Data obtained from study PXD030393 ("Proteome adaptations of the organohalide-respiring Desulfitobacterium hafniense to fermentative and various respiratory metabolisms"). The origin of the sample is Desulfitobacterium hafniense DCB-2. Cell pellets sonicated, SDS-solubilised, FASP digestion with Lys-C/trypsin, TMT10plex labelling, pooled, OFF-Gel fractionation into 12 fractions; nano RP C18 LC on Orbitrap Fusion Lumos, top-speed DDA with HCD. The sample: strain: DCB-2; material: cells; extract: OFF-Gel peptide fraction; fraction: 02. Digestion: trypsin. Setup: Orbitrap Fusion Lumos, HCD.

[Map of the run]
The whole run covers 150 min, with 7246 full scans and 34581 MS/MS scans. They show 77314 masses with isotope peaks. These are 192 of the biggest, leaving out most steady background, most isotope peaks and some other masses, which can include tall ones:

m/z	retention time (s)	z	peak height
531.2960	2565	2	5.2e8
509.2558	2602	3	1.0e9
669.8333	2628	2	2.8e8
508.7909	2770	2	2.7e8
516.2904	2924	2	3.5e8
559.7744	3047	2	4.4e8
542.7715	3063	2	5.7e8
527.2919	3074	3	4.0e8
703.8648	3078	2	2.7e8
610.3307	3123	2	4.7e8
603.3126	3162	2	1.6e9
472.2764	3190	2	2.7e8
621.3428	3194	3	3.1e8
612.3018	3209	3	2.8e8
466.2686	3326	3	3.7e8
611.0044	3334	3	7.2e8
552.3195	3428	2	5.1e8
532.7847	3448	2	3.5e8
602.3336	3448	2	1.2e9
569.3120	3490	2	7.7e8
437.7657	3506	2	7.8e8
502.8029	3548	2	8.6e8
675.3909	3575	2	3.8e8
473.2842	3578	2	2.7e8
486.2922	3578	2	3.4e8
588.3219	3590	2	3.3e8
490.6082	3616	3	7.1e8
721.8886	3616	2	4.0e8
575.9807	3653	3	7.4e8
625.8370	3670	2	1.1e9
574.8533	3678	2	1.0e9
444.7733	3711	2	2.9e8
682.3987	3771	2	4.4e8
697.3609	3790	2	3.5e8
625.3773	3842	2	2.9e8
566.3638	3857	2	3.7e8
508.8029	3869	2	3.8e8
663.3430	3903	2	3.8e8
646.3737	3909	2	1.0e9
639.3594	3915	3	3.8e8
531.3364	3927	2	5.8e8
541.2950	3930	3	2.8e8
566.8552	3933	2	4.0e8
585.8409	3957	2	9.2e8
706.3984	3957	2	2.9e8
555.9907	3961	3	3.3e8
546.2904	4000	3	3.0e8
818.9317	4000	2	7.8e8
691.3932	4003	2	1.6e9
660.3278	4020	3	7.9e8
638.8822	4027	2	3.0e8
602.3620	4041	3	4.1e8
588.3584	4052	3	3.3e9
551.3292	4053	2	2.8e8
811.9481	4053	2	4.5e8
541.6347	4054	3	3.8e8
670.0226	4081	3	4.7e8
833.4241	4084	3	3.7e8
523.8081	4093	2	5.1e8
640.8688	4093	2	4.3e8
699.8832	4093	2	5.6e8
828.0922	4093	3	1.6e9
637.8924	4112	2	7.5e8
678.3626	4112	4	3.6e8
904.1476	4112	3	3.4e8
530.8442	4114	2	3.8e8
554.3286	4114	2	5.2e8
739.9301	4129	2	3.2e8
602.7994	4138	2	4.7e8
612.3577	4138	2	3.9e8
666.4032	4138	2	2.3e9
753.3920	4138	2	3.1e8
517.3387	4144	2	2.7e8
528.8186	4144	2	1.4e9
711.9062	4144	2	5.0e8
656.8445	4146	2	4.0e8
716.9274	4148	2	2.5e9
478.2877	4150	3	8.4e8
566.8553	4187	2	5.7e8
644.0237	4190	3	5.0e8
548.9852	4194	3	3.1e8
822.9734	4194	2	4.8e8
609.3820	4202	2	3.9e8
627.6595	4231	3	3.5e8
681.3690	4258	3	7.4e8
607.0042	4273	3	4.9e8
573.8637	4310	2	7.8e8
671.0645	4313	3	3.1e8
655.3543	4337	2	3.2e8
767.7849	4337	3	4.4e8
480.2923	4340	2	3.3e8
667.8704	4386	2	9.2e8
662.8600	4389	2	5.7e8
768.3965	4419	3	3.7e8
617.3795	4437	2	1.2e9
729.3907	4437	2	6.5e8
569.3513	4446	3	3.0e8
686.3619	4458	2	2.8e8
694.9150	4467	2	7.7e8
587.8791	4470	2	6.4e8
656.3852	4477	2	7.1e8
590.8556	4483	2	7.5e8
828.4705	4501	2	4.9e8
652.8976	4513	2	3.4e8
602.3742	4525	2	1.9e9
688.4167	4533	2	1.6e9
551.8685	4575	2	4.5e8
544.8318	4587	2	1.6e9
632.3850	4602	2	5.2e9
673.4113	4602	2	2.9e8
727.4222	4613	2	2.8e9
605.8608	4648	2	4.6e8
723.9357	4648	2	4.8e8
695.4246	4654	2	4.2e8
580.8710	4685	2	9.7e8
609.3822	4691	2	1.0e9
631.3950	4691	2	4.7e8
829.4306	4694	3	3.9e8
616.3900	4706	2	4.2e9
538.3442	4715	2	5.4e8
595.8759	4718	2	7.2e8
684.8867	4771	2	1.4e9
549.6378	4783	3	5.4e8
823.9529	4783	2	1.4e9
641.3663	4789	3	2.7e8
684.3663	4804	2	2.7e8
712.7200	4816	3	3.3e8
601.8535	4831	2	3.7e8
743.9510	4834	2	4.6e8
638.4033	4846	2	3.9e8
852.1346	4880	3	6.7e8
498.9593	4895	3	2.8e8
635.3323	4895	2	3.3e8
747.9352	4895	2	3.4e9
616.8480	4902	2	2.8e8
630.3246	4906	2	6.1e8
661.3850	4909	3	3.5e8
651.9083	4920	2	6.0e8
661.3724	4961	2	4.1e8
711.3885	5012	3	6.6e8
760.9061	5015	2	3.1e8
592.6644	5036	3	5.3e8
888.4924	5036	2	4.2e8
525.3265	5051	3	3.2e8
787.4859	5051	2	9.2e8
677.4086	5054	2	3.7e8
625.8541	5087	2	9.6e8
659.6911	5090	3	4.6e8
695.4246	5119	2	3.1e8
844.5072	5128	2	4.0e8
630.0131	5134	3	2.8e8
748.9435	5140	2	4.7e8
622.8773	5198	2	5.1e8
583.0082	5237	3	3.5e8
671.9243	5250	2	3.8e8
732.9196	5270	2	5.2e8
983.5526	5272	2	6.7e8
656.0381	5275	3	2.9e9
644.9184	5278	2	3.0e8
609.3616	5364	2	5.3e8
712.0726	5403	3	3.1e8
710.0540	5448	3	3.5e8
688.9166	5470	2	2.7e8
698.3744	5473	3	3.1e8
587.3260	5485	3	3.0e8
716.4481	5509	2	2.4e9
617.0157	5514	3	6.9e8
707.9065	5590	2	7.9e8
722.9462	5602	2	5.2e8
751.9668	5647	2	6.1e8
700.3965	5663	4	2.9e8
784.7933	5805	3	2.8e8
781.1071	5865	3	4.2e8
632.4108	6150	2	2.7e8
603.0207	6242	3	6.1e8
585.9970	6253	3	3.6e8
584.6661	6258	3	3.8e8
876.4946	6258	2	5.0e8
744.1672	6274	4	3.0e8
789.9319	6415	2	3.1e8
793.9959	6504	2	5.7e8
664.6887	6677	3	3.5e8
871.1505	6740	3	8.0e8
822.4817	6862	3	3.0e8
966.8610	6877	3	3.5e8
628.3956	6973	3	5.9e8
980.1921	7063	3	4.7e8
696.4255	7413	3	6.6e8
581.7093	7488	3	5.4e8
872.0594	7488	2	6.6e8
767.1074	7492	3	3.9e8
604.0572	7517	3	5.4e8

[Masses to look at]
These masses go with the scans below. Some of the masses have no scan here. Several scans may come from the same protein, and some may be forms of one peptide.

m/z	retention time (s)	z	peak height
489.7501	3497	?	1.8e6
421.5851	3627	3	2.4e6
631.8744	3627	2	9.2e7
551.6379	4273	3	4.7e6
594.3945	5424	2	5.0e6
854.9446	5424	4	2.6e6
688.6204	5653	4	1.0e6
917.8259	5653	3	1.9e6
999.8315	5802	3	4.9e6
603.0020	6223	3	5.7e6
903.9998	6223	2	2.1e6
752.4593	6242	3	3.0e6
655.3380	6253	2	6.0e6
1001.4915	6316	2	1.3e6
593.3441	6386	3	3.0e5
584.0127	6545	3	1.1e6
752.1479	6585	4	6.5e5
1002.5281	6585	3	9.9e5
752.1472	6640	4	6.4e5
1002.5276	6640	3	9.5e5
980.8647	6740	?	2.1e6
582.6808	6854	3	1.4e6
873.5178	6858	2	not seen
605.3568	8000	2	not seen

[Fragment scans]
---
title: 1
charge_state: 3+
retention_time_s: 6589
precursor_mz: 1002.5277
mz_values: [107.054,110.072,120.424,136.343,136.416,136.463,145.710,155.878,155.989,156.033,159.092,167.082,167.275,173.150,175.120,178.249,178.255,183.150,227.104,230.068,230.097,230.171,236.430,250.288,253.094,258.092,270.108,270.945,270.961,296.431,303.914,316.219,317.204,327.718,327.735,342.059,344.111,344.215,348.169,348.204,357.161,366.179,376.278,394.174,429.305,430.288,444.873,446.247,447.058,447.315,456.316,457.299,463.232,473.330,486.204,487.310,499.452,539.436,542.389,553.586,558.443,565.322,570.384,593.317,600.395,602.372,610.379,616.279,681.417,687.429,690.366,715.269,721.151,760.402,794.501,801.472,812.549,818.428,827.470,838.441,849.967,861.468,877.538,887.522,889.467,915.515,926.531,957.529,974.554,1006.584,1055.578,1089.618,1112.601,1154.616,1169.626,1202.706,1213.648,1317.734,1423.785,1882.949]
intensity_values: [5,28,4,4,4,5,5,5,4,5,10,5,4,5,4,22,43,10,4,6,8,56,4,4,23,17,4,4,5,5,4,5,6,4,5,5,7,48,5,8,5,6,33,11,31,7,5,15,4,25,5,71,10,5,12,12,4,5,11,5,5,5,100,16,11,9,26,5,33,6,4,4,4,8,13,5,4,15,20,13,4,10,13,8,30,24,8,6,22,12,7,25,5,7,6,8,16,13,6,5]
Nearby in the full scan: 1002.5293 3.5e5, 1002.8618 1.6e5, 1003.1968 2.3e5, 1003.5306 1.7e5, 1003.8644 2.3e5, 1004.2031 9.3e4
Proposed sequence: [TMT6plex]-NIIPC[Carbamidomethyl]VEGTPIHDIM[Oxidation]EM[Oxidation]IAYAK[TMT6plex] (prob. 0.99)
Explained peaks: immonium H 110.072, internal PC[Carbamidomethyl]-CO 230.097, intact tag 230.171, internal HD 253.094, internal PC[Carbamidomethyl] 258.092, a1+ 316.219, b1+ 344.215, internal PIH 348.204, internal PC[Carbamidomethyl]V 357.161, internal IHD 366.179, y1+ 376.278, a2+ 429.305, y2-NH3+ 430.288, y2+ 447.315, b2+ 457.299, internal PIHD 463.232, internal PC[Carbamidomethyl]VE 486.204, a3+ 542.389, b3+ 570.384, y3+ 610.379, y4+ 681.417, y5+ 794.501, b5+ 827.470, b13++ 838.441, y6-CH4SO+ 877.538, b6+ 926.531, y7-CH4SO+ 1006.584, b7+ 1055.578, b8+ 1112.601, b9+ 1213.648, b11+ 1423.785

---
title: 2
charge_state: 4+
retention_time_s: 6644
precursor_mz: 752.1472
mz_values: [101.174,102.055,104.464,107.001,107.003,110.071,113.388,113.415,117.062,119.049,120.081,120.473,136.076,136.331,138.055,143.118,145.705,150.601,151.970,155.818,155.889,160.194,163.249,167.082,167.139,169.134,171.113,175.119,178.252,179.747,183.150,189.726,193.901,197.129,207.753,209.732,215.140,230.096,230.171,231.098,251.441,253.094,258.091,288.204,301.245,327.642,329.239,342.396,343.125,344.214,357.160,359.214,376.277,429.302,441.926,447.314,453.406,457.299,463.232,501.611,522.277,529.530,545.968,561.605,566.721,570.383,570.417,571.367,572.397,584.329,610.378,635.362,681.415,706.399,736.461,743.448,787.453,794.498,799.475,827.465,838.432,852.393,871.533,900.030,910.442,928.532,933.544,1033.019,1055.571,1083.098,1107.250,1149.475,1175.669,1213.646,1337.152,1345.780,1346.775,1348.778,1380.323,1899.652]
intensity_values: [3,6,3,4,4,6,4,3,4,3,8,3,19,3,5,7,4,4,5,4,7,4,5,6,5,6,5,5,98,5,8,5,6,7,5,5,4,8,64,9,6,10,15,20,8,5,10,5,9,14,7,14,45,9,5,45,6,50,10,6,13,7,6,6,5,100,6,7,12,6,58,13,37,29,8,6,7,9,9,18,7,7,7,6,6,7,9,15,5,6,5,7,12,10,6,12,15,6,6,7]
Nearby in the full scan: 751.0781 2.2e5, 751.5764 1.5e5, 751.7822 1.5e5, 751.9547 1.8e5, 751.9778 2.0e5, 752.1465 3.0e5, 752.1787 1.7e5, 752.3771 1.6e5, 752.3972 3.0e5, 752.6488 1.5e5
Same neutral mass as scan 1, at another charge. Shared peaks include scan 1's b7+, b9+, b13++, y1+, y2+, y3+, y4+ and y5+.
Proposed sequence: [TMT6plex]-NIIPC[Carbamidomethyl]VEGTPIHDIM[Oxidation]EM[Oxidation]IAYAK[TMT6plex] (prob. 0.99)
Explained peaks: immonium E 102.055, immonium H 110.071, immonium Y 136.076, intact tag 230.171, b1+ 344.214, internal PC[Carbamidomethyl]V 357.160, y1+ 376.277, a2+ 429.302, y2+ 447.314, b2+ 457.299, internal PIHD 463.232, b3+ 570.383, y3+ 610.378, y4+ 681.415, y5+ 794.498, a5+ 799.475, b5+ 827.465, b13++ 838.432, b16++ 1033.019, b7+ 1055.571, b9+ 1213.646

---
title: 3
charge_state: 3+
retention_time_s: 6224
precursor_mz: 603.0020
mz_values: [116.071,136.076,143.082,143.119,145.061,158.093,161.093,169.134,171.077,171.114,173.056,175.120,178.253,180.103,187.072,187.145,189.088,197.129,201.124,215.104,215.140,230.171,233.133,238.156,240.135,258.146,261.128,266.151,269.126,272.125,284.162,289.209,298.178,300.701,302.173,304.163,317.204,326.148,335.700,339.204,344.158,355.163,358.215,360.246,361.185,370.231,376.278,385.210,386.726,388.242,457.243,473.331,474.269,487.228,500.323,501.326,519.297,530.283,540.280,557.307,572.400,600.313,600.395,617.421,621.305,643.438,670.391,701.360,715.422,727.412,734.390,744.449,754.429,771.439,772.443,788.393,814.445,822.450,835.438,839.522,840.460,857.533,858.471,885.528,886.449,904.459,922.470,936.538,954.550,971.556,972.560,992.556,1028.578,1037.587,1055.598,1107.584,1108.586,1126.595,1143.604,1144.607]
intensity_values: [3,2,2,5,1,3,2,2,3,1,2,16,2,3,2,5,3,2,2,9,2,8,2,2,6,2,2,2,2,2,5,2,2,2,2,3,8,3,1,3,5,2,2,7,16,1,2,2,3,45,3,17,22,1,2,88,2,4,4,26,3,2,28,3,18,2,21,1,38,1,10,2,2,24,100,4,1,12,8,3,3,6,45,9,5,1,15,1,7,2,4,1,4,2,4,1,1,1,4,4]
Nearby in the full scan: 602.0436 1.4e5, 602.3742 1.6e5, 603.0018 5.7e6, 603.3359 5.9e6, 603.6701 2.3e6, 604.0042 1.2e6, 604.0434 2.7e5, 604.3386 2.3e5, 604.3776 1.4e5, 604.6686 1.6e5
Proposed sequence: [TMT6plex]-SAIVDGLSTLM[Oxidation]LGER (prob. 0.99)
Explained peaks: internal GL-CO 143.119, internal DG-CO 145.061, y1-NH3+ 158.093, internal ST-CO 161.093, internal ST-H2O 171.077, internal GL 171.114, internal DG 173.056, y1+ 175.120, internal GE 187.072, internal TL-CO 187.145, internal ST 189.088, internal TL-H2O 197.129, internal LS 201.124, internal VD 215.104, internal TL 215.140, intact tag 230.171, internal LM[Oxidation]-CO 233.133, internal GLS-H2O 240.135, internal GLS 258.146, internal LM[Oxidation] 261.128, internal VDG 272.125, internal LST-H2O 284.162, a1+ 289.209, internal LST 302.173, y2+ 304.163, b1+ 317.204, y3-NH3+ 344.158, a2+ 360.246, y3+ 361.185, b2-H2O+ 370.231, internal IVDG 385.210, b2+ 388.242, y4-NH3+ 457.243, a3+ 473.331, y4+ 474.269, b3+ 501.326, y5-CH4SO+ 557.307, a4+ 572.400, b4+ 600.395, y5+ 621.305, y6-CH4SO+ 670.391, b5+ 715.422, y6+ 734.390, a6+ 744.449, b6-H2O+ 754.429, y7-CH4SO+ 771.439, b6+ 772.443, y7+ 835.438, a7+ 857.533, y8-CH4SO+ 858.471, b7+ 885.528, y8-H2O+ 904.459, y8+ 922.470, b8-H2O+ 954.550, y9-CH4SO+ 971.556, b8+ 972.560, y10-CH4SO+ 1028.578, b9-H2O+ 1055.598, y11-CH4SO+ 1143.604, y11-CH4SO+ iso1 1144.607

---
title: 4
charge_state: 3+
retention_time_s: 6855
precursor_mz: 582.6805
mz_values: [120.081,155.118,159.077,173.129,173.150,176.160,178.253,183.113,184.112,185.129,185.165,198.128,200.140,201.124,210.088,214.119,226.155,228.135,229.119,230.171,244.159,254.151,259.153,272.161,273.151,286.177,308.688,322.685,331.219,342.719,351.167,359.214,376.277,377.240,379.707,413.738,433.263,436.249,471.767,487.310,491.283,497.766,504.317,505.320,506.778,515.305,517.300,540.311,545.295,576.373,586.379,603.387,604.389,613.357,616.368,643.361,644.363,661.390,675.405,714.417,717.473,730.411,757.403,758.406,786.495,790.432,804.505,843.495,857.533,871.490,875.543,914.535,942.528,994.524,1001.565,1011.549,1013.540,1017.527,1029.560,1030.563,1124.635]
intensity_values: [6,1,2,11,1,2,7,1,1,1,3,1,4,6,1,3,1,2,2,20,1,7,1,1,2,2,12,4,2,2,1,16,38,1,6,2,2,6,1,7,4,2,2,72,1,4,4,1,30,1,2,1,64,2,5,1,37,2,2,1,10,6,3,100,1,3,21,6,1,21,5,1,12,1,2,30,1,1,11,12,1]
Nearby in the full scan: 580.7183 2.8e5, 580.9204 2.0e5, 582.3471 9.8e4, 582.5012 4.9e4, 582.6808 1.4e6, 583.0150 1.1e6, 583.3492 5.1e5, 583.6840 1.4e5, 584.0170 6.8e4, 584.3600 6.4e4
Proposed sequence: [TMT6plex]-EWVNLASIVEK[TMT6plex] (prob. 0.99)
Explained peaks: internal AS 159.077, internal SI-CO 173.129, internal SI-H2O 183.113, internal LA 185.129, internal NL-CO 200.140, internal SI 201.124, internal VN 214.119, internal NL 228.135, internal VE 229.119, intact tag 230.171, y2-H2O++ 244.159, internal LAS-H2O 254.151, internal LAS 272.161, a1+ 331.219, b1+ 359.214, y1+ 376.277, y2-H2O+ 487.310, y2+ 505.320, a2+ 517.300, b2+ 545.295, y3-H2O+ 586.379, y3+ 604.389, a3+ 616.368, b3+ 644.363, y4+ 717.473, a4+ 730.411, b4+ 758.406, y5-H2O+ 786.495, y5+ 804.505, a5+ 843.495, y6-H2O+ 857.533, b5+ 871.490, y6+ 875.543, a6+ 914.535, b6+ 942.528, a7+ 1001.565, b7-H2O+ 1011.549, b7+ 1029.560, b7+ iso1 1030.563, b8-H2O+ 1124.635

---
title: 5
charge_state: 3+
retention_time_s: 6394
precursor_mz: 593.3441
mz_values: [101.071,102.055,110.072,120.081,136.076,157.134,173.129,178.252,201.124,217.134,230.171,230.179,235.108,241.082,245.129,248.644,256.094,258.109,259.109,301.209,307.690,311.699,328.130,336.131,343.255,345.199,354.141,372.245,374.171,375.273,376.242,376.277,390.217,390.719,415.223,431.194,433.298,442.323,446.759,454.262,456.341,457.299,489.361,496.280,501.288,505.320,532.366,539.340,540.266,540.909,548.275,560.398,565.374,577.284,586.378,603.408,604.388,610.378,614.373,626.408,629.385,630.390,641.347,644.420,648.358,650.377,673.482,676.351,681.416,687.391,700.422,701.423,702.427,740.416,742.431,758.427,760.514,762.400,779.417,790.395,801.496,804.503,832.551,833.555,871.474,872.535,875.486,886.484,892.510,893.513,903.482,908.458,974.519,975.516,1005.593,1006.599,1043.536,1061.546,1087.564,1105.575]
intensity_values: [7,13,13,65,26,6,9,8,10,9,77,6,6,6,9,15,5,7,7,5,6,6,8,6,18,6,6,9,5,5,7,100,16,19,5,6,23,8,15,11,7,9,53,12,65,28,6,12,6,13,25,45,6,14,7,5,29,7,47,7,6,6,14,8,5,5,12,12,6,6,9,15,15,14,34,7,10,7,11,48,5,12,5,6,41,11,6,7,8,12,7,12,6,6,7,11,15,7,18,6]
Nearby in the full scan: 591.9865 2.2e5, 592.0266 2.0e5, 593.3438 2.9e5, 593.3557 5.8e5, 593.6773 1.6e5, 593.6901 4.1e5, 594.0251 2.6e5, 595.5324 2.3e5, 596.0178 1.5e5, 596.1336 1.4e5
Compared with scan 4, this peptide measures about 31.99 Da heavier. Recurring here: scan 4's y1+, y2+, y3+ and y5+. Moved by the same mass: that scan's b2+ to 577.284, b3+ to 676.351, b4+ to 790.395, b5+ to 903.482, b6+ to 974.519.
Proposed sequence: [TMT6plex]-EW[Dioxidation]VNLASIVEK[TMT6plex] (prob. 0.90)
Explained peaks: immonium E 102.055, intact tag 230.171, y1+ 376.277, y2+ 505.320, b2+ 577.284, y3-H2O+ 586.378, y3+ 604.388, a3+ 648.358, b3+ 676.351, a4+ 762.400, b4+ 790.395, y5+ 804.503, a5+ 875.486, b5+ 903.482, b6+ 974.519, b6+ iso1 975.516, b7-H2O+ 1043.536, b7+ 1061.546

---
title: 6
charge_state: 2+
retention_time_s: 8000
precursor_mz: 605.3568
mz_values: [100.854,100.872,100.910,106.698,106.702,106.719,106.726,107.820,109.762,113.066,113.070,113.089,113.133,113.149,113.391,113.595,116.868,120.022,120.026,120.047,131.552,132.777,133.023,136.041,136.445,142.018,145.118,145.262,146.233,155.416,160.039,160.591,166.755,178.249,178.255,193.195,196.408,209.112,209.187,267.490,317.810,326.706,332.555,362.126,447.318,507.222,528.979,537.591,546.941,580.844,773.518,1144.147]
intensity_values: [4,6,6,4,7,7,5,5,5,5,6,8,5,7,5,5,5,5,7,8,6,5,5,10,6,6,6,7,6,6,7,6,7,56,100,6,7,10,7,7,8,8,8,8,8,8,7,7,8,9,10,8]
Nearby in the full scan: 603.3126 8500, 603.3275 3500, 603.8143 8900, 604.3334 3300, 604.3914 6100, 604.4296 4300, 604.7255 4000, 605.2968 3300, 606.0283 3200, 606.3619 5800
Proposed sequence: unknown

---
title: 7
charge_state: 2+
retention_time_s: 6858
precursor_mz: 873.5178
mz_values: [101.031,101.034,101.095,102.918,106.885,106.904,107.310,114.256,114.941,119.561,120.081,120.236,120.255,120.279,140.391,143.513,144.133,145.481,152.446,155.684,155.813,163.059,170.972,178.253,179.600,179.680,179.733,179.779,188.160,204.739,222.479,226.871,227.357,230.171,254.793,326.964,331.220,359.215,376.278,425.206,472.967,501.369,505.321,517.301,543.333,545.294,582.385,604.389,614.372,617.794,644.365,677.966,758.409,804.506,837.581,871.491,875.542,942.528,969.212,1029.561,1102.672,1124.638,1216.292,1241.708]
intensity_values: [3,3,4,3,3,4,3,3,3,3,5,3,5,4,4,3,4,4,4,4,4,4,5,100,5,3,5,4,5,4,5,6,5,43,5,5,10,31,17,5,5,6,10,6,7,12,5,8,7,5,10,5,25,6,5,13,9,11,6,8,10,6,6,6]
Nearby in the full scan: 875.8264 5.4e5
The same neutral mass as scan 4, in a different charge state and at about the same time. The peaks in common include scan 4's b5+, b6+, b7+, y1+, y2+, y3+, y5+ and y6+.
Proposed sequence: [TMT6plex]-EWVNLASIVEK[TMT6plex] (prob. 0.99)
Explained peaks: intact tag 230.171, a1+ 331.220, b1+ 359.215, y1+ 376.278, y2+ 505.321, a2+ 517.301, b2+ 545.294, y3+ 604.389, b3+ 644.365, b4+ 758.409, y5+ 804.506, b5+ 871.491, y6+ 875.542, b6+ 942.528, b7+ 1029.561, y8+ 1102.672, b8-H2O+ 1124.638, b9+ 1241.708

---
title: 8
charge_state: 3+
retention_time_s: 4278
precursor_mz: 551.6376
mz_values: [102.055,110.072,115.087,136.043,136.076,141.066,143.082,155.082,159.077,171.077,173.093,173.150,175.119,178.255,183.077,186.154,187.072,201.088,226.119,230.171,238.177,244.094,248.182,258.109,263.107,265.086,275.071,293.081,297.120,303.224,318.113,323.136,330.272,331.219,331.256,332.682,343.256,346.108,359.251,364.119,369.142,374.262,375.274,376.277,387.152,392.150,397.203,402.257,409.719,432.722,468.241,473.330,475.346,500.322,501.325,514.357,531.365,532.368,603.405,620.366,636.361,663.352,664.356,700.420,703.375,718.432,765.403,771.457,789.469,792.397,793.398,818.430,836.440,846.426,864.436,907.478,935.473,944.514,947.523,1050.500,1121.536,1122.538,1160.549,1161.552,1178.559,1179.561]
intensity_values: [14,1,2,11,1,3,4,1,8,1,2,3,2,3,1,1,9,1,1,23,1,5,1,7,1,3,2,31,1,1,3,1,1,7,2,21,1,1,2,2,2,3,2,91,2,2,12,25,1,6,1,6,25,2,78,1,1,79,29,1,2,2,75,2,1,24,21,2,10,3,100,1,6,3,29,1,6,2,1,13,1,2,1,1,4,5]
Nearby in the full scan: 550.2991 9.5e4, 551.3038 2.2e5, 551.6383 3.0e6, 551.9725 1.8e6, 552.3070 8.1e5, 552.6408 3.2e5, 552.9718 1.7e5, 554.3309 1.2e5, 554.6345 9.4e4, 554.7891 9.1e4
Proposed sequence: [TMT6plex]-TAVM[Dioxidation]EAADAGVK[TMT6plex] (prob. 0.90)
Explained peaks: immonium E 102.055, internal AA-CO 115.087, internal AA 143.082, internal AD-CO 159.077, internal EA-CO 173.093, internal EA-H2O 183.077, internal AD 187.072, internal EA 201.088, intact tag 230.171, y2++ 238.177, internal DAG 244.094, internal AAD 258.109, internal VM[Dioxidation] 263.107, internal M[Dioxidation]E-CO 265.086, internal M[Dioxidation]E-H2O 275.071, internal M[Dioxidation]E 293.081, a1+ 303.224, b1+ 331.219, internal M[Dioxidation]EA-H2O 346.108, y1-NH3+ 359.251, internal M[Dioxidation]EA 364.119, a2+ 374.262, y1+ 376.277, internal EAAD 387.152, internal VM[Dioxidation]E 392.150, b2+ 402.257, a3+ 473.330, y2+ 475.346, b3+ 501.325, y3-H2O+ 514.357, y3+ 532.368, y4+ 603.405, a4+ 636.361, b4+ 664.356, y5-H2O+ 700.420, y5+ 718.432, a5+ 765.403, y6-H2O+ 771.457, y6+ 789.469, b5+ 793.398, a6+ 836.440, b6-H2O+ 846.426, b6+ 864.436, a7+ 907.478, b7+ 935.473, b8+ 1050.500, b9+ 1121.536, b9+ iso1 1122.538, b10-H2O+ 1160.549, b10-H2O+ iso1 1161.552, b10+ 1178.559, b10+ iso1 1179.561

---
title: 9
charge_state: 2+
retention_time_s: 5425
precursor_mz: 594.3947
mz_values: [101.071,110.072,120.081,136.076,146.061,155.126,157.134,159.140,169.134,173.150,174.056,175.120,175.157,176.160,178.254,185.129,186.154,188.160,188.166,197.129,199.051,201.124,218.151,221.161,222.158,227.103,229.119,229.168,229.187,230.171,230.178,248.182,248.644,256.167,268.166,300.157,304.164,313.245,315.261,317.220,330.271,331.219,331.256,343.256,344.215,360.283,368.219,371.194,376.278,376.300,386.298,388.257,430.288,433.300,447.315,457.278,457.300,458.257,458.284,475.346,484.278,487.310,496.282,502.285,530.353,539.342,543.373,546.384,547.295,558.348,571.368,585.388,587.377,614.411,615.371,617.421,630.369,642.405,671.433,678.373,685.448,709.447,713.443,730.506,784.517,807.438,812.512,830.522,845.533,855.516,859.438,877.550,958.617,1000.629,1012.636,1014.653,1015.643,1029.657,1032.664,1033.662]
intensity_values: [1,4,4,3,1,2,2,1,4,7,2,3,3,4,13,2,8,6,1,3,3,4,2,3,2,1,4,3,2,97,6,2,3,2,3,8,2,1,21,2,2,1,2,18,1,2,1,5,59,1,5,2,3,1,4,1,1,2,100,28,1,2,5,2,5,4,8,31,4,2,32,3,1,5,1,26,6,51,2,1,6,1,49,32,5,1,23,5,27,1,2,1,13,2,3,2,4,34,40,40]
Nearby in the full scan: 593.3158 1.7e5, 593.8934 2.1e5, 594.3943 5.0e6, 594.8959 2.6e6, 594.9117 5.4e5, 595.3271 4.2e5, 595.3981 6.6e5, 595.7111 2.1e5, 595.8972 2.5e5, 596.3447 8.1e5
Proposed sequence: [TMT6plex]-LDLAAVK[TMT6plex] (prob. 0.98)
Explained peaks: internal LA-CO 157.134, internal LA 185.129, internal DL-CO 201.124, internal DL 229.119, intact tag 230.171, internal LAA 256.167, internal DLA 300.157, a1+ 315.261, b1+ 343.256, internal DLAA 371.194, y1+ 376.278, a2+ 430.288, b2+ 458.284, y2+ 475.346, a3+ 543.373, y3+ 546.384, b3+ 571.368, parent-H2O++ 585.388, a4+ 614.411, y4+ 617.421, b4+ 642.405, a5+ 685.448, b5+ 713.443, y5+ 730.506, a6+ 784.517, b6+ 812.512, y6+ 845.533

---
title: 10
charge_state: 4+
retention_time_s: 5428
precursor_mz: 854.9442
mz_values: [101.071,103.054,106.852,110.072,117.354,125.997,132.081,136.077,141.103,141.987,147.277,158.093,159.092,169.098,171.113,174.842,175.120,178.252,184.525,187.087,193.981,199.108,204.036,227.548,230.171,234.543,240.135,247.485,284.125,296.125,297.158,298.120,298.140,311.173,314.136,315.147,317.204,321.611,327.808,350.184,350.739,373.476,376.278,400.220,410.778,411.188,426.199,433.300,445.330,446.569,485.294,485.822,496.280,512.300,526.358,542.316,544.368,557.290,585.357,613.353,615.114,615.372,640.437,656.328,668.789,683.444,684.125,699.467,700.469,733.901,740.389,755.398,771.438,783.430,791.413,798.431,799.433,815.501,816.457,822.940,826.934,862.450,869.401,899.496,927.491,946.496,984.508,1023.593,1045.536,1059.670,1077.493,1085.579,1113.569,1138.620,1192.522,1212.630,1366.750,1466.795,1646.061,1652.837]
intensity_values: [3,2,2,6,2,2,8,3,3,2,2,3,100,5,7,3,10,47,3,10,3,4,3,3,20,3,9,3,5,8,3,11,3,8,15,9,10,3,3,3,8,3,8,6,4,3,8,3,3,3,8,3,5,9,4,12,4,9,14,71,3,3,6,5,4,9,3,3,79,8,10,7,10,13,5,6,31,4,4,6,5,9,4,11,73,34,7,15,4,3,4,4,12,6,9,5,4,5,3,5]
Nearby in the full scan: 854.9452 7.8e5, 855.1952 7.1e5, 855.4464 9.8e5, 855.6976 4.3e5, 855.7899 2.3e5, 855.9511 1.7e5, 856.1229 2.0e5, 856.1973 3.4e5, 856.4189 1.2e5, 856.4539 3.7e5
Proposed sequence: [TMT6plex]-SPAGAWQWVPTDPAAADTVQDAHDPAK[TMT6plex]R (prob. 0.99)
Explained peaks: immonium Q 101.071, immonium H 110.072, internal PA-CO 141.103, y1-NH3+ 158.093, immonium W 159.092, internal PA 169.098, internal PT-CO 171.113, y1+ 175.120, internal PT 199.108, intact tag 230.171, internal PAA 240.135, internal DPA 284.125, internal PTD-H2O 296.125, internal PAGA 297.158, internal PAAA 311.173, internal PTD 314.136, internal WQ 315.147, b1+ 317.204, y4++ 350.739, internal PTDP 411.188, internal PAAAD 426.199, b3+ 485.294, y7++ 512.300, internal PAK[TMT6plex] 526.358, b4+ 542.316, a5+ 585.357, b5+ 613.353, y4-NH3+ 683.444, y4+ 700.469, y11++ 733.901, a6+ 771.438, y12++ 791.413, b6+ 799.433, y5+ 815.501, y13++ 826.934, y14++ 862.450, a7+ 899.496, b7+ 927.491, y16++ 946.496, y7+ 1023.593, y18-H2O++ 1045.536, a8+ 1085.579, b8+ 1113.569, y8+ 1138.620, b9+ 1212.630, y11+ 1466.795

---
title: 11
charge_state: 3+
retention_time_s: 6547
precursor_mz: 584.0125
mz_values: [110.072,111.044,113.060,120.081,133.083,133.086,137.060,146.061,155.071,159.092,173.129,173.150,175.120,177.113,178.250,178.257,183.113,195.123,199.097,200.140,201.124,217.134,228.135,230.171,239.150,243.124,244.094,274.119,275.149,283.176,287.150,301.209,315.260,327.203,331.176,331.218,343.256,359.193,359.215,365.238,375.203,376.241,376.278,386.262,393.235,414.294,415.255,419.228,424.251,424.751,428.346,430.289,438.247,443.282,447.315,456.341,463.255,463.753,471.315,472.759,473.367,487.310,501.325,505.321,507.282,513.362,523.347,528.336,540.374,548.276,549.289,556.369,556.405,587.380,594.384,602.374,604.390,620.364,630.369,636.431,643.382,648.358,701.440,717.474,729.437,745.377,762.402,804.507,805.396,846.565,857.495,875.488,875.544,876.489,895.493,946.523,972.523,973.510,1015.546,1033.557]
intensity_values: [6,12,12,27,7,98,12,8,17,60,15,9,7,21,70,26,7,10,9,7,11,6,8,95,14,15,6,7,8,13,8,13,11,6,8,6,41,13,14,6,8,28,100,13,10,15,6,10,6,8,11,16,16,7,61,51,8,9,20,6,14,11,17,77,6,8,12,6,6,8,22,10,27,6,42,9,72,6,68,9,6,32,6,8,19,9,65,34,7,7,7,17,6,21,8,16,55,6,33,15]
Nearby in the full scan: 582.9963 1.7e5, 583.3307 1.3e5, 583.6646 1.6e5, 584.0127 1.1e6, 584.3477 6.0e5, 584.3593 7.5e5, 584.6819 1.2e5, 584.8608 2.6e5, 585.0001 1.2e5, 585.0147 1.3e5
Compared with scan 7, the neutral mass is about 3.99 Da heavier. The peaks in common include that scan's b1+, y1+, y2+, y3+, y5+ and y6+. Shifted by that mass: scan 7's b2+ to 549.289, b3+ to 648.358, b4+ to 762.402, b5+ to 875.488, b6+ to 946.523.
Proposed sequence: [TMT6plex]-EW[Trp->Kynurenin]VNLASIVEK[TMT6plex] (prob. 0.90)
Explained peaks: immonium W 159.092, intact tag 230.171, internal VNL 327.203, a1+ 331.218, b1+ 359.215, y1+ 376.278, y2-H2O+ 487.310, y2+ 505.321, b2+ 549.289, y3+ 604.390, a3+ 620.364, b3+ 648.358, y4+ 717.474, b4-NH3+ 745.377, b4+ 762.402, y5+ 804.507, b5+ 875.488, y6+ 875.544, b6+ 946.523, b7-H2O+ 1015.546, b7+ 1033.557

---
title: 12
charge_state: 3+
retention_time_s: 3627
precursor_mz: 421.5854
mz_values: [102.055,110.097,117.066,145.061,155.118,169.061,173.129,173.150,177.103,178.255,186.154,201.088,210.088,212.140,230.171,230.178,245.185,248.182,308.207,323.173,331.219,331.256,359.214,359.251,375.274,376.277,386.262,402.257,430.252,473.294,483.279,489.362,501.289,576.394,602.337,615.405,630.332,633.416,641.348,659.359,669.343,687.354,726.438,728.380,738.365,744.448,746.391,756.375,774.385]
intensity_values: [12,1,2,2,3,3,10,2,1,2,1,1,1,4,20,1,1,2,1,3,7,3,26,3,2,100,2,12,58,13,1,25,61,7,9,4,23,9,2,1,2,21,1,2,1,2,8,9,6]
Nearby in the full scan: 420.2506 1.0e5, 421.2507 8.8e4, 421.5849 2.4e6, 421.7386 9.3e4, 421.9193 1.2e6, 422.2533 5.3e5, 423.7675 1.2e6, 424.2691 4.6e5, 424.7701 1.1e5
Proposed sequence: [TMT6plex]-EAAEGSLK[TMT6plex] (prob. 0.99)
Explained peaks: immonium E 102.055, internal GS-CO 117.066, internal GS 145.061, internal AE 201.088, intact tag 230.171, y2++ 245.185, y4-H2O++ 308.207, a1+ 331.219, b1+ 359.214, y1-NH3+ 359.251, y1+ 376.277, a2+ 402.257, b2+ 430.252, a3+ 473.294, b3-H2O+ 483.279, y2+ 489.362, b3+ 501.289, y3+ 576.394, a4+ 602.337, y4-H2O+ 615.405, b4+ 630.332, y4+ 633.416, a5+ 659.359, b5-H2O+ 669.343, b5+ 687.354, y5-H2O+ 744.448, a6+ 746.391, b6-H2O+ 756.375, b6+ 774.385

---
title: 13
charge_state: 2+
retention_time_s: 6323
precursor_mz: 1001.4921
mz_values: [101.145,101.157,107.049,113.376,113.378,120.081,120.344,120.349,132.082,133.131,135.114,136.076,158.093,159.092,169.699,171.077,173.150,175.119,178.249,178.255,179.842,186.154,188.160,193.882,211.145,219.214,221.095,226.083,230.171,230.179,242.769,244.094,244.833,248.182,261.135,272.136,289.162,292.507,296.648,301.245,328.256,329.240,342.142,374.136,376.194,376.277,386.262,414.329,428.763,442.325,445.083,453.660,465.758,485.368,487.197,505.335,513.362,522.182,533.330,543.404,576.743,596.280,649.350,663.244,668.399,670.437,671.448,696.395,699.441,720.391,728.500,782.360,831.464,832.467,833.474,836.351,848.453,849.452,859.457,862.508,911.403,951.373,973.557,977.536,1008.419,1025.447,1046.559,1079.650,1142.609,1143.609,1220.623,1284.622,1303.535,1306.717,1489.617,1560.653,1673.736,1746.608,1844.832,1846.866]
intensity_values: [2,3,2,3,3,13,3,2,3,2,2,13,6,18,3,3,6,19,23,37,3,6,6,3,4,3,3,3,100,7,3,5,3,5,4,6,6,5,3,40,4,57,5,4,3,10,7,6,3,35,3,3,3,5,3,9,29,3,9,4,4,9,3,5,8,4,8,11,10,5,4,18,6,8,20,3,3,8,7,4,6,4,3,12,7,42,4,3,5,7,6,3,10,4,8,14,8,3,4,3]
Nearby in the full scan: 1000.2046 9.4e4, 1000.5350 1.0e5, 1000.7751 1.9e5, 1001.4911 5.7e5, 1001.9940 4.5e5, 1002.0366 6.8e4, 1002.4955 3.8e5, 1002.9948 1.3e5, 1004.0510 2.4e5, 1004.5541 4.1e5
Proposed sequence: [TMT6plex]-VLAWYDNEWGYSNR (prob. 0.99)
Explained peaks: immonium Y 136.076, y1-NH3+ 158.093, immonium W 159.092, y1+ 175.119, internal GY 221.095, internal NE-H2O 226.083, intact tag 230.171, internal NE 244.094, y2-NH3+ 272.136, y2+ 289.162, a1+ 301.245, b1+ 329.240, y3+ 376.194, a2+ 414.329, b2+ 442.325, a3+ 485.368, internal NEWG 487.197, b3+ 513.362, internal YDNE 522.182, y5+ 596.280, a4+ 671.448, b4+ 699.441, y6+ 782.360, b5+ 862.508, y7+ 911.403, b6+ 977.536, y8-NH3+ 1008.419, y8+ 1025.447, b8+ 1220.623, y10+ 1303.535, y11+ 1489.617, y12+ 1560.653, y13+ 1673.736

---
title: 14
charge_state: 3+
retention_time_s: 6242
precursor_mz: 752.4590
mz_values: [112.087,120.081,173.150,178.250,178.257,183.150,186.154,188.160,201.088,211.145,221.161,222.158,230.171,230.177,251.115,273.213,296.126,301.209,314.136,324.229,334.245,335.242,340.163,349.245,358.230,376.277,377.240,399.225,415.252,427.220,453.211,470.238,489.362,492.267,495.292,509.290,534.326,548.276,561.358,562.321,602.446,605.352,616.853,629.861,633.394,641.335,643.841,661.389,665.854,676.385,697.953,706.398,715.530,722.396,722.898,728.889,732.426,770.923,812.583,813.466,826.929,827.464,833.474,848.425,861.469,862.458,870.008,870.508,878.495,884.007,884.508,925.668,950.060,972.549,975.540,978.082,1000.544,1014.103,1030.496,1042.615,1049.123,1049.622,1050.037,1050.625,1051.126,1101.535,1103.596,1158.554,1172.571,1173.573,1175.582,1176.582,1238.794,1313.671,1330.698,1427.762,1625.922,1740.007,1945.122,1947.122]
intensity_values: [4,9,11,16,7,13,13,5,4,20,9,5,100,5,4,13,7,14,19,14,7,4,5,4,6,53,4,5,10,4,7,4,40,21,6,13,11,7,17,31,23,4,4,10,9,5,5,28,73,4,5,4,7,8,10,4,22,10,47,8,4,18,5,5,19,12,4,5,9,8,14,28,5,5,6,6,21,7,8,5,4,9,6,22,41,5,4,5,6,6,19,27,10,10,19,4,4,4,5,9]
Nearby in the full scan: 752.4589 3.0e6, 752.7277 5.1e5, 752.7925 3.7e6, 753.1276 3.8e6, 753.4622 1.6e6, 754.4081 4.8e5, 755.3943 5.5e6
Proposed sequence: [TMT6plex]-AGGFVAERPTDIPLILK[TMT6plex] (prob. 0.99)
Explained peaks: immonium R-NH3 112.087, immonium F 120.081, internal IP-CO 183.150, internal AE 201.088, internal IP 211.145, intact tag 230.171, a1+ 273.213, internal PTD-H2O 296.126, b1+ 301.209, internal PTD 314.136, internal IPL 324.229, b2+ 358.230, y1+ 376.277, b3+ 415.252, internal PTDI 427.220, internal RPTD 470.238, y2+ 489.362, b8++ 509.290, a4+ 534.326, b4+ 562.321, y3+ 602.446, a5+ 633.394, b5+ 661.389, b11++ 665.854, y10++ 697.953, y4+ 715.530, b12++ 722.396, b12++ iso1 722.898, b6+ 732.426, b13++ 770.923, y5+ 812.583, b14++ 827.464, a7+ 833.474, b7+ 861.469, b15++ 884.007, b15++ iso1 884.508, y6+ 925.668, y16++ 978.082, b8-NH3+ 1000.544, y9+ 1238.794, b11-NH3+ 1313.671, b11+ 1330.698

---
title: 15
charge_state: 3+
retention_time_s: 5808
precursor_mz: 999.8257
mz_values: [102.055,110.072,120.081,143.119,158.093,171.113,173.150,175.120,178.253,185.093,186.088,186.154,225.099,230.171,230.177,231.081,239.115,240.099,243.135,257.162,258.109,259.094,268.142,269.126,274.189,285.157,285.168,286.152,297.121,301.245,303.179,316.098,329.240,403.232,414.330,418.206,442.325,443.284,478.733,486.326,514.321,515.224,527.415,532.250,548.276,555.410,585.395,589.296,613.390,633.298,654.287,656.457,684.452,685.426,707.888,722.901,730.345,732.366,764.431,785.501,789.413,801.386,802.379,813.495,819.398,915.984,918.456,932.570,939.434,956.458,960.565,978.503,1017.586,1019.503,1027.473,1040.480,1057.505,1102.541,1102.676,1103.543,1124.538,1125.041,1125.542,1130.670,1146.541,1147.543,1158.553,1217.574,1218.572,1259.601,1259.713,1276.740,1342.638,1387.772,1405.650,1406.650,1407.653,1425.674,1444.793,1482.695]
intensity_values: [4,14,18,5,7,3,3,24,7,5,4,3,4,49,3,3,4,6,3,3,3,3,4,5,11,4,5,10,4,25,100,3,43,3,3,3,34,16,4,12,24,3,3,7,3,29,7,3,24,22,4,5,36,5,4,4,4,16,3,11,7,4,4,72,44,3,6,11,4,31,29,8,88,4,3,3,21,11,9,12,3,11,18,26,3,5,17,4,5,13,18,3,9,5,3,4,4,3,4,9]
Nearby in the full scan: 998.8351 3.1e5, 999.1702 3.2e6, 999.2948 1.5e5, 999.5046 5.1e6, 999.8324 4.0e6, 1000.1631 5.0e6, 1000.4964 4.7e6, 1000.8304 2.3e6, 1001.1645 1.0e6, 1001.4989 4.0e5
Proposed sequence: [TMT6plex]-VLLEEFGIEQGM[Oxidation]M[Oxidation]TTTHSVTNDQR (prob. 0.99)
Explained peaks: immonium E 102.055, immonium H 110.072, immonium F 120.081, internal GI-CO 143.119, y1-NH3+ 158.093, internal GI 171.113, y1+ 175.120, internal QG 186.088, internal HS 225.099, intact tag 230.171, internal TH 239.115, internal EQ-H2O 240.099, internal LE 243.135, internal EQ 258.109, internal EE 259.094, y2-H2O+ 285.168, y2-NH3+ 286.152, a1+ 301.245, y2+ 303.179, b1+ 329.240, a2+ 414.330, y3+ 418.206, b2+ 442.325, y8++ 478.733, y4-NH3+ 515.224, a3+ 527.415, y4+ 532.250, b3+ 555.410, y5+ 633.298, a4+ 656.457, b4+ 684.452, y6+ 732.366, a5+ 785.501, y7-H2O+ 801.386, y7-NH3+ 802.379, b5+ 813.495, y7+ 819.398, a6+ 932.570, y8-NH3+ 939.434, y8+ 956.458, b6+ 960.565, b7+ 1017.586, y9-NH3+ 1040.480, y9+ 1057.505, a8+ 1102.676, b18-NH3++ 1125.041, b18-NH3++ iso1 1125.542, b8+ 1130.670, y10+ 1158.553, y11+ 1259.601, b9+ 1259.713, y12-CH4SO+ 1342.638, b10+ 1387.772, y12+ 1406.650, y12+ iso1 1407.653, b11+ 1444.793

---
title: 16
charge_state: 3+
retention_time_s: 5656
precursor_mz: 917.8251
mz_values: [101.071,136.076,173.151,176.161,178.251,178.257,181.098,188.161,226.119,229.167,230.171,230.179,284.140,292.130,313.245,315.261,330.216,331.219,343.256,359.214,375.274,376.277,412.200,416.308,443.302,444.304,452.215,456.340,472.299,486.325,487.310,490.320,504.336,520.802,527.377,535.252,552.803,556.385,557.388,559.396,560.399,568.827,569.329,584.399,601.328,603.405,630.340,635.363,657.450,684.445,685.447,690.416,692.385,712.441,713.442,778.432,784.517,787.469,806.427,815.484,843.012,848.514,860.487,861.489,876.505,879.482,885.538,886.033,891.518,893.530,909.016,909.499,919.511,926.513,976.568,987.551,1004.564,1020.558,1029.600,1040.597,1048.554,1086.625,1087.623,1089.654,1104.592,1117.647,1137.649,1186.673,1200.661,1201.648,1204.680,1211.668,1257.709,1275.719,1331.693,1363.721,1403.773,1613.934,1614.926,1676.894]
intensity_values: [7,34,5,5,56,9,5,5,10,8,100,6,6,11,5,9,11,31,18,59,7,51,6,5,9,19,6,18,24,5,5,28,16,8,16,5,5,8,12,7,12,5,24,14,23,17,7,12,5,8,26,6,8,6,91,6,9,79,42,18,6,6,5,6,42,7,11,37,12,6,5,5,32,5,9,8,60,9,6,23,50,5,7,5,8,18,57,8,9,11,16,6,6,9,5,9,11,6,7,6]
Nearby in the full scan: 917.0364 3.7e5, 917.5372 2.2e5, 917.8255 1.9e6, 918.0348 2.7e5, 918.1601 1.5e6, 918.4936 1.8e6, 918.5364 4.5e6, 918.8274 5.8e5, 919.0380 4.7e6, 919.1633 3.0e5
Proposed sequence: [TMT6plex]-LLAGEYQLSAQM[Oxidation]PPQEM[Oxidation]INK[TMT6plex] (prob. 0.99)
Explained peaks: immonium Q 101.071, immonium Y 136.076, intact tag 230.171, a1+ 315.261, b1+ 343.256, y1+ 376.277, internal PPQE 452.215, b2+ 456.340, y2+ 490.320, y7-CH4SO++ 520.802, b3+ 527.377, y7++ 552.803, y8-CH4SO++ 569.329, b4+ 584.399, y8++ 601.328, y3+ 603.405, b5+ 713.442, y5-CH4SO+ 815.484, a6+ 848.514, b6+ 876.505, y5+ 879.482, a7+ 976.568, b7+ 1004.564, y7-CH4SO+ 1040.597, a8+ 1089.654, y7+ 1104.592, b8+ 1117.647, y8-CH4SO+ 1137.649, b9-H2O+ 1186.673, y8+ 1201.648, b9+ 1204.680, b10-H2O+ 1257.709, b10+ 1275.719, b11+ 1403.773
Probably mixed in: [TMT6plex]-TILQVTM[Oxidation]EDAIK[TMT6plex]/2 at m/z 918.53, with b2+ 444.304, b3+ 557.388, y3+ 560.399, b4+ 685.447, b5+ 784.517

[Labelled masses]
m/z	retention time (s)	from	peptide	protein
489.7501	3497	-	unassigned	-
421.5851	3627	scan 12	[TMT6plex]-EAAEGSLK[TMT6plex]	Glyceraldehyde-3-phosphate dehydrogenase (B8FWG9)
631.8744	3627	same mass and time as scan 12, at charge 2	[TMT6plex]-EAAEGSLK[TMT6plex]	Glyceraldehyde-3-phosphate dehydrogenase (B8FWG9)
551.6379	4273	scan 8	[TMT6plex]-TAVM[Dioxidation]EAADAGVK[TMT6plex]	CoA-binding domain protein (B8G049)
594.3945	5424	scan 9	[TMT6plex]-LDLAAVK[TMT6plex]	katG
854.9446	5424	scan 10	[TMT6plex]-SPAGAWQWVPTDPAAADTVQDAHDPAK[TMT6plex]R	katG
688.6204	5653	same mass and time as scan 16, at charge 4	[TMT6plex]-LLAGEYQLSAQM[Oxidation]PPQEM[Oxidation]INK[TMT6plex]	mltG
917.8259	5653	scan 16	[TMT6plex]-LLAGEYQLSAQM[Oxidation]PPQEM[Oxidation]INK[TMT6plex]	mltG
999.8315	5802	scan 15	[TMT6plex]-VLLEEFGIEQGM[Oxidation]M[Oxidation]TTTHSVTNDQR	Glyceraldehyde-3-phosphate dehydrogenase (B8FWG9)
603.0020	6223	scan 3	[TMT6plex]-SAIVDGLSTLM[Oxidation]LGER	Glyceraldehyde-3-phosphate dehydrogenase (B8FWG9)
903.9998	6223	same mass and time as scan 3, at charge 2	[TMT6plex]-SAIVDGLSTLM[Oxidation]LGER	Glyceraldehyde-3-phosphate dehydrogenase (B8FWG9)
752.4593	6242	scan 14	[TMT6plex]-AGGFVAERPTDIPLILK[TMT6plex]	CoA-binding domain protein (B8G049)
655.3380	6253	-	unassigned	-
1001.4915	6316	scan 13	[TMT6plex]-VLAWYDNEWGYSNR	Glyceraldehyde-3-phosphate dehydrogenase (B8FWG9)
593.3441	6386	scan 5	[TMT6plex]-EW[Dioxidation]VNLASIVEK[TMT6plex]	mltG
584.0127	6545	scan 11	[TMT6plex]-EW[Trp->Kynurenin]VNLASIVEK[TMT6plex]	mltG
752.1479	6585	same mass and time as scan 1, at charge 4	[TMT6plex]-NIIPC[Carbamidomethyl]VEGTPIHDIM[Oxidation]EM[Oxidation]IAYAK[TMT6plex]	CoA-binding domain protein (B8G049)
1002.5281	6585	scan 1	[TMT6plex]-NIIPC[Carbamidomethyl]VEGTPIHDIM[Oxidation]EM[Oxidation]IAYAK[TMT6plex]	CoA-binding domain protein (B8G049)
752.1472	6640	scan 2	[TMT6plex]-NIIPC[Carbamidomethyl]VEGTPIHDIM[Oxidation]EM[Oxidation]IAYAK[TMT6plex]	CoA-binding domain protein (B8G049)
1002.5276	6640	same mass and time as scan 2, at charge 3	[TMT6plex]-NIIPC[Carbamidomethyl]VEGTPIHDIM[Oxidation]EM[Oxidation]IAYAK[TMT6plex]	CoA-binding domain protein (B8G049)
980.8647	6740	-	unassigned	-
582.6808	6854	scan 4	[TMT6plex]-EWVNLASIVEK[TMT6plex]	mltG
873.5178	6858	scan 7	[TMT6plex]-EWVNLASIVEK[TMT6plex]	mltG
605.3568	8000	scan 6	unassigned	-

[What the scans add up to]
- Scans 1, 2, 8 and 14: 3 peptides of CoA-binding domain protein (Dhaf_3087, B8G049). These scans cover residues 81-114 and 277-293 of its 298 residues.
- Scans 3, 12, 13 and 15: 4 peptides of Glyceraldehyde-3-phosphate dehydrogenase (Dhaf_2756, B8FWG9). These scans cover residues 164-187, 264-271, 292-306 and 310-323 of its 336 residues.
- Scans 4, 5, 7, 11 and 16: 2 peptides of Endolytic murein transglycosylase (mltG, B8FQB6). These scans cover residues 87-106 and 217-227 of its 341 residues.
- Scans 9 and 10: 2 peptides of Catalase-peroxidase (katG, Q24YU1). These scans cover residues 59-65 and 335-362 of its 730 residues.